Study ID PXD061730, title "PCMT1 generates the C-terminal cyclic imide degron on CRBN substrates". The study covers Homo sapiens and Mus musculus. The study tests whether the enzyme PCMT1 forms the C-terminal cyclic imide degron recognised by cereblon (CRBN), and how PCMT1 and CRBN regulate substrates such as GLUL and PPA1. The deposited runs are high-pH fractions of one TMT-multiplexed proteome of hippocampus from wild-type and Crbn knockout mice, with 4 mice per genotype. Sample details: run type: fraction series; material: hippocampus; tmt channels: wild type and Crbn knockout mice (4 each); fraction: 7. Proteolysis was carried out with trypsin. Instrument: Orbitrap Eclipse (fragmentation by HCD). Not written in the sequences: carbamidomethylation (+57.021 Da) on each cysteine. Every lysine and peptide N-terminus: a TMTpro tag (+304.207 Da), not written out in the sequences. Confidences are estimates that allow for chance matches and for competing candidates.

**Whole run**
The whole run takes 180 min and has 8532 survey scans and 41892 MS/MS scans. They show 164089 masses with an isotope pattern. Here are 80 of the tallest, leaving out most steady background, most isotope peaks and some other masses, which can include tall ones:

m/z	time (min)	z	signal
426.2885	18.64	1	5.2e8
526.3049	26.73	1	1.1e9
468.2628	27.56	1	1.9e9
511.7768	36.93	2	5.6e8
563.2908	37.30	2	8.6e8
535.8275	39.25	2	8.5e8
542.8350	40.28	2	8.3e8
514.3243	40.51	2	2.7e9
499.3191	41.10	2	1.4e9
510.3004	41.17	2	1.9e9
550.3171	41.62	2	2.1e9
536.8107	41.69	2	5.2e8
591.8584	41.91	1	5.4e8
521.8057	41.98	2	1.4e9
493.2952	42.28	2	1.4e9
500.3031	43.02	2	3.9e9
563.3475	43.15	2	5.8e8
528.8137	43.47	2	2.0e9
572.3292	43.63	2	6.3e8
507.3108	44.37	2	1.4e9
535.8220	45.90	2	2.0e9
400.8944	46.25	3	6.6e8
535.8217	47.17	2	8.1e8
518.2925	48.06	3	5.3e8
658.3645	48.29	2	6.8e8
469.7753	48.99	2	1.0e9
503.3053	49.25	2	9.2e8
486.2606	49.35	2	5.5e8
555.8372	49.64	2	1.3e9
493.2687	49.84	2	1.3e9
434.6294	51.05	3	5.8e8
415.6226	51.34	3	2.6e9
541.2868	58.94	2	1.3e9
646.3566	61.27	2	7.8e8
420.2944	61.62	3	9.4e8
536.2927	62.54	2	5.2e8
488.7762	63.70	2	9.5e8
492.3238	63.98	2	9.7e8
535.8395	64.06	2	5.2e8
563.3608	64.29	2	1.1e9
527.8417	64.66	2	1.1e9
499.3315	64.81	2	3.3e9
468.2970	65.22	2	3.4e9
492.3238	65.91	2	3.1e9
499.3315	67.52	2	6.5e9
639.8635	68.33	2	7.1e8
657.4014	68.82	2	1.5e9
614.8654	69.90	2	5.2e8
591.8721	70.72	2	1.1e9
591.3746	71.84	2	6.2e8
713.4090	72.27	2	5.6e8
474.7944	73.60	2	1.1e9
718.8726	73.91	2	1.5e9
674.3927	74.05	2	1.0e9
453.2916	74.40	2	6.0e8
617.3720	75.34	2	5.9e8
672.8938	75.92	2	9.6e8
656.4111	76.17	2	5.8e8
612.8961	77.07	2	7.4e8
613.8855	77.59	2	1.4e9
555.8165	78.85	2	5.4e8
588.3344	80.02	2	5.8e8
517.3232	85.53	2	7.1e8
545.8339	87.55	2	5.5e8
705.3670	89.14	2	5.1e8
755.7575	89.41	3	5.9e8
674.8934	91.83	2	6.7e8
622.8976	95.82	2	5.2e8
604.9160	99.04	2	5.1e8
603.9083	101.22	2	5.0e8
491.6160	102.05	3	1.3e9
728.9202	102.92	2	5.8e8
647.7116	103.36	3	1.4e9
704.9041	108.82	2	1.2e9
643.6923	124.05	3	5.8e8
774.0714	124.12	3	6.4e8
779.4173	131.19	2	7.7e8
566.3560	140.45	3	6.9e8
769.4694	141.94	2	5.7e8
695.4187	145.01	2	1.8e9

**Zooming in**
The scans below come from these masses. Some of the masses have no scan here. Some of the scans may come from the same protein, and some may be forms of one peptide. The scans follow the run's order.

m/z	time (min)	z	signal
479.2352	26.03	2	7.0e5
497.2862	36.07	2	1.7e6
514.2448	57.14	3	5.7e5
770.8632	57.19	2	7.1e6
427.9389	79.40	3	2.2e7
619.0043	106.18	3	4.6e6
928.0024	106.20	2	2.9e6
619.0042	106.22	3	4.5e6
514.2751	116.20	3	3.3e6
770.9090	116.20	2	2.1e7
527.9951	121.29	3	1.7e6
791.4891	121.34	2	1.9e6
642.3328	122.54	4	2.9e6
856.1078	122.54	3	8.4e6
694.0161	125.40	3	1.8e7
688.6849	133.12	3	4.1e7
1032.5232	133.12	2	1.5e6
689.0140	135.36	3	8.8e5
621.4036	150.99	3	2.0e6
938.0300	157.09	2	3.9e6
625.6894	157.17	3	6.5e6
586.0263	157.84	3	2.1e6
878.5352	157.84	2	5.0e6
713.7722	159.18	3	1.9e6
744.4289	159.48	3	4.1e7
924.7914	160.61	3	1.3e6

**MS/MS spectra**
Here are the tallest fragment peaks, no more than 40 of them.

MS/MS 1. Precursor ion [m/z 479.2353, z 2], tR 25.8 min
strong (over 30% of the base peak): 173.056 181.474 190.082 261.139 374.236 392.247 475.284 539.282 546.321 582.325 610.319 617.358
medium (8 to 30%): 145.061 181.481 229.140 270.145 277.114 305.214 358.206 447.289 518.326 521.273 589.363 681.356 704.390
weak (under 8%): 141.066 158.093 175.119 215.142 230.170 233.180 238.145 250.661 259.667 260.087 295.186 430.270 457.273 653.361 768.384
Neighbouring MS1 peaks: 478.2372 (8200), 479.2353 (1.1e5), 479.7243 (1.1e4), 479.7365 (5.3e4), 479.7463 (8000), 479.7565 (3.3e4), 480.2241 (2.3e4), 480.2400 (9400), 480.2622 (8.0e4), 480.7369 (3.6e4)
Peptide: SM[Oxidation]AASGN
Certainty: confident, 99%
Annotation:
- 145.061: internal-SG
- 173.056: y2-17
- 190.082: y2
- 260.087: y3-17
- 277.114: y3
- 305.214: cleaved tag
- 392.247: b1
- 475.284: b2-64
- 521.273: b2-18
- 539.282: b2
- 546.321: b3-64
- 582.325: a3
- 610.319: b3
- 617.358: b4-64
- 653.361: a4
- 681.356: b4
- 704.390: b5-64
- 768.384: b5

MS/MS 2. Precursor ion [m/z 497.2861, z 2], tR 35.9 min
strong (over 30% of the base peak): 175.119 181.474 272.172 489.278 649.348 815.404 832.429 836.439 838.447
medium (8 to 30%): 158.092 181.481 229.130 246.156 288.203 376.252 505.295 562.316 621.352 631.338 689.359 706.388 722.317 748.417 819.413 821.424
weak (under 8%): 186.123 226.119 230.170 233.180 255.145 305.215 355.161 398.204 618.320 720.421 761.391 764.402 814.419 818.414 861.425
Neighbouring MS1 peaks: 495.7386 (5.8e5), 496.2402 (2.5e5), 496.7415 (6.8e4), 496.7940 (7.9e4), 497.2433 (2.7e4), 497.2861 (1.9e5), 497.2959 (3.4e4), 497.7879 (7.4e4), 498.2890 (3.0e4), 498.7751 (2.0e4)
Peptide: AEGSVAR
Certainty: confident, 99%
Annotation:
- 158.092: y1-17
- 175.119: y1
- 229.130: y2-17
- 246.156: y2
- 305.215: cleaved tag
- 376.252: b1
- 489.278: y5
- 505.295: b2
- 562.316: b3
- 618.320: y6
- 621.352: a4
- 631.338: b4-18
- 649.348: b4
- 720.421: a5
- 748.417: b5

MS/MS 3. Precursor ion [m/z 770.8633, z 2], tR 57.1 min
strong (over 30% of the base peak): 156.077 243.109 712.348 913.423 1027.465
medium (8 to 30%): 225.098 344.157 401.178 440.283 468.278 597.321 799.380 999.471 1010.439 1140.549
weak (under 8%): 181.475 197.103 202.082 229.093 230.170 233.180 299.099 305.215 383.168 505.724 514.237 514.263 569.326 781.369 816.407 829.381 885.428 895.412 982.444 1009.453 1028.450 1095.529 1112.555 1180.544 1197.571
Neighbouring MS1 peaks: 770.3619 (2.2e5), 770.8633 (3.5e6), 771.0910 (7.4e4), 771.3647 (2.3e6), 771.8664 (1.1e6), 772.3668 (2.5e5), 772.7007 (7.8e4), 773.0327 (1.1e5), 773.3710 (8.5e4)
Peptide: YEDSNNLGTSH
Certainty: confident, 99%
Annotation:
- 156.077: y1
- 202.082: internal-SN
- 225.098: y2-18
- 229.093: internal-NN
- 243.109: y2
- 305.215: cleaved tag
- 344.157: y3
- 383.168: y4-18
- 401.178: y4
- 440.283: a1
- 468.278: b1
- 514.263: y5
- 569.326: a2
- 597.321: b2
- 712.348: b3
- 781.369: b4-18
- 799.380: b4
- 829.381: y8
- 885.428: a5
- 895.412: b5-18
- 913.423: b5
- 999.471: a6
- 1009.453: b6-18
- 1010.439: b6-17
- 1027.465: b6
- 1112.555: a7
- 1140.549: b7
- 1180.544: b8-17
- 1197.571: b8

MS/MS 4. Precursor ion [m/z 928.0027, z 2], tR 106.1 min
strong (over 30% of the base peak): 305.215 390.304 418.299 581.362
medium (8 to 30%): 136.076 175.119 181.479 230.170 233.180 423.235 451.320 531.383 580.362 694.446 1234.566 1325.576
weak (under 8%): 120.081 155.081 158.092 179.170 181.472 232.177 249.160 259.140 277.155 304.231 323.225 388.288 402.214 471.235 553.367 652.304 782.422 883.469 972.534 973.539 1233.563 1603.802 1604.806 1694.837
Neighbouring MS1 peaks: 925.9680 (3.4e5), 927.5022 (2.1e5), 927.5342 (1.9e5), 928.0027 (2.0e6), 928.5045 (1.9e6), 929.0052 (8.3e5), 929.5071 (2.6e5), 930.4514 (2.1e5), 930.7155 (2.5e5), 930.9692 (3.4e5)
Peptide: IYLYDTSDEK
Certainty: confident, 99%
Annotation:
- 136.076: immonium Y
- 249.160: internal-YL-28
- 277.155: internal-YL
- 305.215: cleaved tag
- 390.304: a1
- 418.299: b1
- 451.320: y1
- 553.367: a2
- 580.362: y2
- 581.362: b2
- 694.446: b3
- 782.422: y4
- 883.469: y5
- 972.534: b5
- 973.539: b5 isotope

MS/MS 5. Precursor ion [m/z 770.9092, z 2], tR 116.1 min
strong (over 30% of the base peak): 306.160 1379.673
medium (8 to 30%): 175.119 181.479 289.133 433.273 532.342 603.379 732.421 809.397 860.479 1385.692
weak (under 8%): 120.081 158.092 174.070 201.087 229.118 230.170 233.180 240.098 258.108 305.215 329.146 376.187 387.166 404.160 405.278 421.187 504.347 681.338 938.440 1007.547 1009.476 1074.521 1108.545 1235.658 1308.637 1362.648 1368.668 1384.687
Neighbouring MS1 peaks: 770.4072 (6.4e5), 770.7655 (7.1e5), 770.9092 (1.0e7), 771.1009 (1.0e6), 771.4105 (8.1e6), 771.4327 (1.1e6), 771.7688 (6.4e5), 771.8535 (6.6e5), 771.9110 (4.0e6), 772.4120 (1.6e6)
Peptide: QVAEQFLN[Deamidated]MR
Certainty: confident, 99%
Annotation:
- 120.081: immonium F
- 158.092: y1-17
- 175.119: y1
- 201.087: internal-AE
- 229.118: internal-LN[Deamidated]
- 240.098: internal-EQ-18
- 258.108: internal-EQ
- 289.133: y2-17
- 305.215: cleaved tag
- 306.160: y2
- 329.146: internal-AEQ
- 376.187: internal-FLN[Deamidated]
- 404.160: y3-17
- 405.278: a1
- 421.187: y3
- 433.273: b1
- 504.347: a2
- 532.342: b2
- 603.379: b3
- 681.338: y5
- 732.421: b4
- 809.397: y6
- 860.479: b5
- 938.440: y7
- 1007.547: b6
- 1009.476: y8
- 1108.545: y9
- 1235.658: b8

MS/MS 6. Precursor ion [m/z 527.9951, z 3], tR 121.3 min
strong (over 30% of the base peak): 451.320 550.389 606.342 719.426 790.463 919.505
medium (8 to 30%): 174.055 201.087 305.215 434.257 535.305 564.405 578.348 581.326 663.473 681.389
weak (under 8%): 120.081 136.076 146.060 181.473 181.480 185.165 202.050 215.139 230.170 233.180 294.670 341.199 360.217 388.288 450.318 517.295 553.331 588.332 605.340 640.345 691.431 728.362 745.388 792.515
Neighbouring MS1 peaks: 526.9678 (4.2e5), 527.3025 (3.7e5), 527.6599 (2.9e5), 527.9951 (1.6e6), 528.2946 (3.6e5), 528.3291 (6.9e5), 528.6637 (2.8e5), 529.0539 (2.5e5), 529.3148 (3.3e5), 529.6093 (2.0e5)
Peptide: AETLAVEIK
Certainty: fairly confident, 85%
Runners-up: AETLAEVIK - doubtful, 10%
Two adjacent residues could be the other way round.
Annotation for the first candidate:
- 215.139: internal-TL
- 305.215: cleaved tag
- 451.320: y1
- 564.405: y2
- 578.348: a3
- 588.332: b3-18
- 606.342: b3
- 691.431: a4
- 719.426: b4
- 790.463: b5
- 792.515: y4

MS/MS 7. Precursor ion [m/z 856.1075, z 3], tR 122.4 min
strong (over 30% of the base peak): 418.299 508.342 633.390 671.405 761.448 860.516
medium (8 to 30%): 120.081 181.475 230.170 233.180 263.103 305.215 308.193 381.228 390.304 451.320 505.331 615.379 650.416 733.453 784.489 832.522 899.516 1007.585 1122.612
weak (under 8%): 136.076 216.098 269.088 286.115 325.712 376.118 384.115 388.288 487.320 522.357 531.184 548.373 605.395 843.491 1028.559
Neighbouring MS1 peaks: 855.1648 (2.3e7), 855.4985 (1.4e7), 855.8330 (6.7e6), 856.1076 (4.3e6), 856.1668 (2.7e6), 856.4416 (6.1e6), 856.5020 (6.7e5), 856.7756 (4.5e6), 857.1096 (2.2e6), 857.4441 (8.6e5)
Peptide: ISQQVFDGNNMEDIYGK
Certainty: confident, 99%
Annotation:
- 120.081: immonium F
- 136.076: immonium Y
- 216.098: internal-SQ
- 263.103: internal-FD
- 286.115: internal-GNN
- 305.215: cleaved tag
- 376.118: internal-MED
- 390.304: a1
- 418.299: b1
- 451.320: y1
- 487.320: b2-18
- 505.331: b2
- 508.342: y2
- 605.395: a3
- 615.379: b3-18
- 633.390: b3
- 671.405: y3
- 733.453: a4
- 761.448: b4
- 784.489: y4
- 832.522: a5
- 843.491: b5-17
- 860.516: b5
- 899.516: y5
- 1007.585: b6
- 1028.559: y6
- 1122.612: b7

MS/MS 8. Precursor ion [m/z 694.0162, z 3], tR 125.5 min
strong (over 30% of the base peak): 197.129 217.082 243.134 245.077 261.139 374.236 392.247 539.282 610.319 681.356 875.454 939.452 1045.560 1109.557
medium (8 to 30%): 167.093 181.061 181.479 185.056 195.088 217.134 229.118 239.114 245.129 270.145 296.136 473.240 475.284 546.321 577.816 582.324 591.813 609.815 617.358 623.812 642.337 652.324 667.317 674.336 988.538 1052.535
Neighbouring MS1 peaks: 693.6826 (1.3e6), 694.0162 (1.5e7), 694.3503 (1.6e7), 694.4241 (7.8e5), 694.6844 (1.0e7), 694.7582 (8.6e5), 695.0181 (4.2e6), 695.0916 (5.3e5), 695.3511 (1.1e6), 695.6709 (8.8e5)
Relative to scan 1, this peptide measures about 1122.57 Da heavier. Shared peaks include that scan's b1, b2, b3 and b4.
Peptide: SM[Oxidation]AASGNLGHTPFLDEL
Certainty: confident, 99%
Annotation:
- 167.093: internal-GH-28
- 195.088: internal-GH
- 217.082: internal-DE-28
- 217.134: internal-PF-28
- 229.118: internal-LD
- 239.114: internal-HT
- 243.134: y2-18
- 245.077: internal-DE
- 245.129: internal-PF
- 296.136: internal-GHT
- 392.247: b1
- 473.240: internal-PFLD
- 475.284: b2-64
- 539.282: b2
- 546.321: b3-64
- 582.324: a3
- 610.319: b3
- 617.358: b4-64
- 623.812: b10^2
- 674.336: b11^2
- 681.356: b4
- 875.454: b7-64
- 939.452: b7
- 988.538: b8-64
- 1045.560: b9-64
- 1052.535: b8
- 1109.557: b9

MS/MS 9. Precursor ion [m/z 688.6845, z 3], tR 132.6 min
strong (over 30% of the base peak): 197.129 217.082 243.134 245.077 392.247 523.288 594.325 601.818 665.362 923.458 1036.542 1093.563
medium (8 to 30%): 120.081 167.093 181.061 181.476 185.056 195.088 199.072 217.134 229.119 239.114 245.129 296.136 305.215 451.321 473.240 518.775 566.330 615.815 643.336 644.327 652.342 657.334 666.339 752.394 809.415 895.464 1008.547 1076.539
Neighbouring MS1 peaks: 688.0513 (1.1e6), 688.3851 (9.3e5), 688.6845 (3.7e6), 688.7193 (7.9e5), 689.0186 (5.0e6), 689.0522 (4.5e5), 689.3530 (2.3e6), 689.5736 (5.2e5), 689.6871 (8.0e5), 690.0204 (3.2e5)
Compared with scan 8, this peptide measures about 16.00 Da lighter. Recurring here: scan 8's b1. Shifted by that mass: scan 8's b2 to 523.288, b3 to 594.325, b4 to 665.362, b7 to 923.458, b8 to 1036.542.
Peptide: SMAASGNLGHTPFLDEL
Certainty: confident, 99%
Annotation:
- 120.081: immonium F
- 167.093: internal-GH-28
- 195.088: internal-GH
- 217.082: internal-DE-28
- 217.134: internal-PF-28
- 229.119: internal-LD
- 239.114: internal-HT
- 243.134: y2-18
- 245.077: internal-DE
- 245.129: internal-PF
- 296.136: internal-GHT
- 305.215: cleaved tag
- 392.247: b1
- 473.240: internal-PFLD
- 523.288: b2
- 566.330: a3
- 594.325: b3
- 615.815: b10^2
- 657.334: b11-18^2
- 665.362: b4
- 666.339: b11^2
- 752.394: b5
- 809.415: b6
- 895.464: a7
- 923.458: b7
- 1008.547: a8
- 1036.542: b8
- 1076.539: b9-17
- 1093.563: b9

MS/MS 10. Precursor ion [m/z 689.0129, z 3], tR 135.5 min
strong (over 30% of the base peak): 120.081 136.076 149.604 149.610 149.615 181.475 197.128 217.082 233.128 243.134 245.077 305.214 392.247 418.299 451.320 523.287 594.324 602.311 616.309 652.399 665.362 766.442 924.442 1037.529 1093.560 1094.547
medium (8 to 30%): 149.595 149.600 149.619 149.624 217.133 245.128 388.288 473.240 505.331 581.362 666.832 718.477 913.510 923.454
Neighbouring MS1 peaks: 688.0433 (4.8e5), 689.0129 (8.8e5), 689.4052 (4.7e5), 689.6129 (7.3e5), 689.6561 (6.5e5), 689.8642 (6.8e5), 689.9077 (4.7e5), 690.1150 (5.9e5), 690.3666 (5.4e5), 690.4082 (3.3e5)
Compared with scan 9, the neutral mass is about 0.99 Da heavier. The peaks in common include scan 9's b1, b2, b3 and b4. Moved by the same mass, divided by the ion's charge: scan 9's b7 to 924.442, b8 to 1037.529, b9 to 1094.547, b10^2 to 616.309, b11^2 to 666.832.
Peptide: SMAASGN[Deamidated]LGHTPFLDEL
Certainty: confident, 98%
Annotation:
- 120.081: immonium F
- 243.134: y2-18
- 305.214: cleaved tag
- 392.247: b1
- 473.240: internal-PFLD
- 523.287: b2
- 594.324: b3
- 616.309: b10^2
- 665.362: b4
- 666.832: b11^2
- 924.442: b7
- 1037.529: b8
- 1094.547: b9

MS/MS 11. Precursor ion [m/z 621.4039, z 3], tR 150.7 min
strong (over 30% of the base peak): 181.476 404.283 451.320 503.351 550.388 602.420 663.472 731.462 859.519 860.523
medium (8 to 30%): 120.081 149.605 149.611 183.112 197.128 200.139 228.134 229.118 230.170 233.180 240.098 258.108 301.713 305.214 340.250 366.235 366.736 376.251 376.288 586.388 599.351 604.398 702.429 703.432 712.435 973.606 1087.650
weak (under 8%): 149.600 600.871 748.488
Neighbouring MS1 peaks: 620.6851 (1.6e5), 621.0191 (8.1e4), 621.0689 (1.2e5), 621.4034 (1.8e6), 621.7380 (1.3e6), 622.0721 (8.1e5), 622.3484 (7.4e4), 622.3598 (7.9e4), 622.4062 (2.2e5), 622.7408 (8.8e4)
Peptide: VVVEQLNLLVK
Certainty: confident, 99%
Annotation:
- 200.139: internal-LN-28
- 228.134: internal-LN
- 229.118: internal-VE
- 240.098: internal-EQ-18
- 258.108: internal-EQ
- 305.214: cleaved tag
- 376.288: a1
- 404.283: b1
- 451.320: y1
- 503.351: b2
- 550.388: y2
- 602.420: b3
- 663.472: y3
- 731.462: b4
- 859.519: b5

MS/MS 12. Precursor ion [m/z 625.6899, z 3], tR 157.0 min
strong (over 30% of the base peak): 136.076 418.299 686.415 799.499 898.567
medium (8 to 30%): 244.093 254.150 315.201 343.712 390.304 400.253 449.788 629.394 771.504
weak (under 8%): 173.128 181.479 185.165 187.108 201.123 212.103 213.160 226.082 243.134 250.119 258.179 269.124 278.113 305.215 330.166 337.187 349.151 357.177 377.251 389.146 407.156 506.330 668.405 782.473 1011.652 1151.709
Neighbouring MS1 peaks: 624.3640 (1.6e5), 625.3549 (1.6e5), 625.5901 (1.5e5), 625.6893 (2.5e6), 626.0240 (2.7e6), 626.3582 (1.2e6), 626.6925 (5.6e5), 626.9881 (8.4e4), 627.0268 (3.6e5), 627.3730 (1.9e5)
Peptide: LPNGLVIASLENYAP
Certainty: confident, 99%
Annotation:
- 136.076: immonium Y
- 173.128: internal-SL-28
- 185.165: internal-LV-28
- 187.108: y2
- 201.123: internal-SL
- 212.103: internal-PN
- 213.160: internal-LV
- 226.082: internal-EN-18
- 243.134: internal-LE
- 244.093: internal-EN
- 250.119: internal-NY-28
- 269.124: internal-PNG
- 278.113: internal-NY
- 305.215: cleaved tag
- 330.166: internal-SLE
- 349.151: internal-NYA
- 357.177: internal-LEN
- 389.146: internal-ENY-18
- 390.304: a1
- 407.156: internal-ENY
- 418.299: b1
- 629.394: b3
- 668.405: b4-18
- 686.415: b4
- 771.504: a5
- 782.473: b5-17
- 799.499: b5
- 898.567: b6
- 1011.652: b7
- 1151.709: b9-18

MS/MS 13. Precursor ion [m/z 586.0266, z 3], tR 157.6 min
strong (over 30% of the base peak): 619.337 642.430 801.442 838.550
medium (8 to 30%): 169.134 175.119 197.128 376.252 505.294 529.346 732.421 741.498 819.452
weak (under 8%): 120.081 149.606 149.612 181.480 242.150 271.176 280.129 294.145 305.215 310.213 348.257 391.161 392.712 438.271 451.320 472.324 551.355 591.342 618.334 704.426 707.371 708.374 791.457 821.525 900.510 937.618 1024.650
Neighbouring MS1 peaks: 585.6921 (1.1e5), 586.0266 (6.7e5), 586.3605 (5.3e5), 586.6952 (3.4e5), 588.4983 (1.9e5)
Peptide: AENLSVPVIGALLR
Certainty: confident, 99%
Annotation:
- 169.134: internal-VP-28
- 175.119: y1
- 197.128: internal-VP
- 242.150: internal-IGA
- 271.176: y2-17
- 305.215: cleaved tag
- 310.213: internal-PVI
- 348.257: a1
- 376.252: b1
- 438.271: internal-PVIGA
- 472.324: y4
- 505.294: b2
- 529.346: y5
- 551.355: internal-PVIGAL
- 591.342: a3
- 619.337: b3
- 642.430: y6
- 704.426: a4
- 732.421: b4
- 741.498: y7
- 791.457: a5
- 801.442: b5-18
- 819.452: b5
- 821.525: y8-17
- 838.550: y8
- 900.510: b6-18
- 937.618: y9
- 1024.650: y10

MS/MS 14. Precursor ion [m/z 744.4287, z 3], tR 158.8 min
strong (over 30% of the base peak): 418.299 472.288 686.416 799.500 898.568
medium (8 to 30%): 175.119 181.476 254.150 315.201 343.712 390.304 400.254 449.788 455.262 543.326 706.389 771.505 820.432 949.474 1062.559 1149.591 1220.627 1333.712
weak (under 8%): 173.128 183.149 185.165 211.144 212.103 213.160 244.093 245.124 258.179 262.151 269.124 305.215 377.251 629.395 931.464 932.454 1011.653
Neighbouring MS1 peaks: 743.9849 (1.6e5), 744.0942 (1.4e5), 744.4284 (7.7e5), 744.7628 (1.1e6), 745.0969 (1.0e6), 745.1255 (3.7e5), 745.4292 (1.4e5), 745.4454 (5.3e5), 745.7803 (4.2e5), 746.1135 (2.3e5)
Against scan 12, the neutral mass is about 356.22 Da heavier. Shared peaks include that scan's b1, b3, b4, b5, b6 and b7. Moved by the same mass: scan 12's y2 to 543.326 (y5 here).
Peptide: LPNGLVIASLENYAPLSR
Certainty: confident, 99%
Annotation:
- 175.119: y1
- 183.149: internal-PL-28
- 185.165: internal-LV-28
- 211.144: internal-PL
- 212.103: internal-PN
- 213.160: internal-LV
- 244.093: internal-EN
- 245.124: y2-17
- 262.151: y2
- 269.124: internal-PNG
- 305.215: cleaved tag
- 390.304: a1
- 418.299: b1
- 455.262: y4-17
- 472.288: y4
- 543.326: y5
- 629.395: b3
- 686.416: b4
- 706.389: y6
- 771.505: a5
- 799.500: b5
- 820.432: y7
- 898.568: b6
- 931.464: y8-18
- 932.454: y8-17
- 949.474: y8
- 1011.653: b7
- 1062.559: y9
- 1149.591: y10
- 1220.627: y11
- 1333.712: y12

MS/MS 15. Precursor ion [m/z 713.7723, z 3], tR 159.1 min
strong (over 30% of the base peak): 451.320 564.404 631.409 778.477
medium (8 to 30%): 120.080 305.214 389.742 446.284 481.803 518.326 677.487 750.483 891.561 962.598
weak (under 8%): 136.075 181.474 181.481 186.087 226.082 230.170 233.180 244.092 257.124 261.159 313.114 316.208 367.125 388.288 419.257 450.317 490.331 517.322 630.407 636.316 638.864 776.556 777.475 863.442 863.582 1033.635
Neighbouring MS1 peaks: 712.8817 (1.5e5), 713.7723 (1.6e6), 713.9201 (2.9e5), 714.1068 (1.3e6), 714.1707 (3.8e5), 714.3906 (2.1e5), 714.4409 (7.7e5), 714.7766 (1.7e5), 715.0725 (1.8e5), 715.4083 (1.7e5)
Peptide: GGVLFIAANESVLLK
Certainty: confident, 99%
Annotation:
- 120.080: immonium F
- 186.087: internal-AN
- 226.082: internal-NE-18
- 244.092: internal-NE
- 257.124: internal-AAN
- 261.159: internal-LF
- 305.214: cleaved tag
- 419.257: b2
- 451.320: y1
- 490.331: a3
- 518.326: b3
- 564.404: y2
- 631.409: b4
- 677.487: y3
- 750.483: a5
- 776.556: y4
- 778.477: b5
- 863.582: y5
- 891.561: b6
- 962.598: b7
- 1033.635: b8

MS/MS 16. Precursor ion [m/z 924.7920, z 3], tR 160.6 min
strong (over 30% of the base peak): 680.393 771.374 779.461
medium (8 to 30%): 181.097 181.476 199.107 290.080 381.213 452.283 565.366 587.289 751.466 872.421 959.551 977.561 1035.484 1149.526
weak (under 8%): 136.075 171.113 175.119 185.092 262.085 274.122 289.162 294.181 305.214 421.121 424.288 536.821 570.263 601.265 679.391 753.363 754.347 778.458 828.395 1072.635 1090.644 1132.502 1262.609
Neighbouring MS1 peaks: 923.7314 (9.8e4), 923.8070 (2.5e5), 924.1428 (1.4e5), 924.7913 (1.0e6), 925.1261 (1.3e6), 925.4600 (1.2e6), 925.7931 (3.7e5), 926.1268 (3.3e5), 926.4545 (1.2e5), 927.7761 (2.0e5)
Peptide: FIDVPTLCEMLNYTPSPSNNR
Certainty: confident, 99%
Annotation:
- 136.075: immonium Y
- 171.113: internal-PT-28
- 175.119: y1
- 181.097: internal-PT-18
- 185.092: internal-PS
- 199.107: internal-PT
- 262.085: internal-CE-28
- 274.122: internal-LC
- 289.162: y2
- 290.080: internal-CE
- 305.214: cleaved tag
- 421.121: internal-CEM
- 424.288: a1
- 452.283: b1
- 565.366: b2
- 570.263: y5-17
- 587.289: y5
- 601.265: internal-PTLCE
- 680.393: b3
- 751.466: a4
- 753.363: y7-18
- 754.347: y7-17
- 771.374: y7
- 779.461: b4
- 872.421: y8
- 959.551: b6-18
- 977.561: b6
- 1035.484: y9
- 1072.635: b7-18
- 1090.644: b7
- 1132.502: y10-17
- 1149.526: y10
- 1262.609: y11

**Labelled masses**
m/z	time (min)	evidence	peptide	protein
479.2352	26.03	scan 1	SM[Oxidation]AASGN	Uqcrc2
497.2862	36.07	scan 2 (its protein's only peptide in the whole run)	AEGSVAR	Naa20 (rests on one peptide)
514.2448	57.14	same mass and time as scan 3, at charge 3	YEDSNNLGTSH	Uqcrc2
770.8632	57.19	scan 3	YEDSNNLGTSH	Uqcrc2
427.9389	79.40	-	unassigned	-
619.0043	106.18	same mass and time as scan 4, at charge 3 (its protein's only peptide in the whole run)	IYLYDTSDEK	Tdrkh (rests on one peptide)
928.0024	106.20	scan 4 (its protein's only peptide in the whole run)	IYLYDTSDEK	Tdrkh (rests on one peptide)
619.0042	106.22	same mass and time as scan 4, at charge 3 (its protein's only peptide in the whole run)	IYLYDTSDEK	Tdrkh (rests on one peptide)
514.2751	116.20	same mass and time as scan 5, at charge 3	QVAEQFLN[Deamidated]MR	Uqcrc2
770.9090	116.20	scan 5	QVAEQFLN[Deamidated]MR	Uqcrc2
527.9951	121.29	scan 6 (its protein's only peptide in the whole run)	AETLAVEIK	Ift74 (rests on one peptide)
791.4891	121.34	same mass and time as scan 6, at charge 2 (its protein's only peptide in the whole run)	AETLAVEIK	Ift74 (rests on one peptide)
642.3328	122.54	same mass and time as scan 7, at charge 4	ISQQVFDGNNMEDIYGK	Mpi
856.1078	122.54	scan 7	ISQQVFDGNNMEDIYGK	Mpi
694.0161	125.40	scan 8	SM[Oxidation]AASGNLGHTPFLDEL	Uqcrc2
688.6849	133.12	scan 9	SMAASGNLGHTPFLDEL	Uqcrc2
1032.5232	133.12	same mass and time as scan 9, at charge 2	SMAASGNLGHTPFLDEL	Uqcrc2
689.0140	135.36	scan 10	SMAASGN[Deamidated]LGHTPFLDEL	Uqcrc2
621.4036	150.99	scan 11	VVVEQLNLLVK	Mpi
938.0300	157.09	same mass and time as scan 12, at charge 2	LPNGLVIASLENYAP	Uqcrc2
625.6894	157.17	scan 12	LPNGLVIASLENYAP	Uqcrc2
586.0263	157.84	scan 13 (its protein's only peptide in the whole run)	AENLSVPVIGALLR	Lpcat4 (rests on one peptide)
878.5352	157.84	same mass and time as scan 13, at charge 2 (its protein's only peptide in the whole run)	AENLSVPVIGALLR	Lpcat4 (rests on one peptide)
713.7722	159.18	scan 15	GGVLFIAANESVLLK	Mpi
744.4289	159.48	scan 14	LPNGLVIASLENYAPLSR	Uqcrc2
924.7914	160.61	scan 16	FIDVPTLCEMLNYTPSPSNNR	Mpi

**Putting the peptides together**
- Scans 1, 3, 5, 8, 9, 10, 12 and 14: 6 peptides of Cytochrome b-c1 complex subunit 2, mitochondrial (Uqcrc2, Q9DB77). These scans cover residues 43-60, 71-81, 232-241 and 437-453 of its 453 residues.
- Scans 7, 11, 15 and 16: 4 peptides of Mannose-6-phosphate isomerase (Mpi, Q924M7). These scans cover residues 208-218, 220-236, 302-322 and 393-407 of its 423 residues.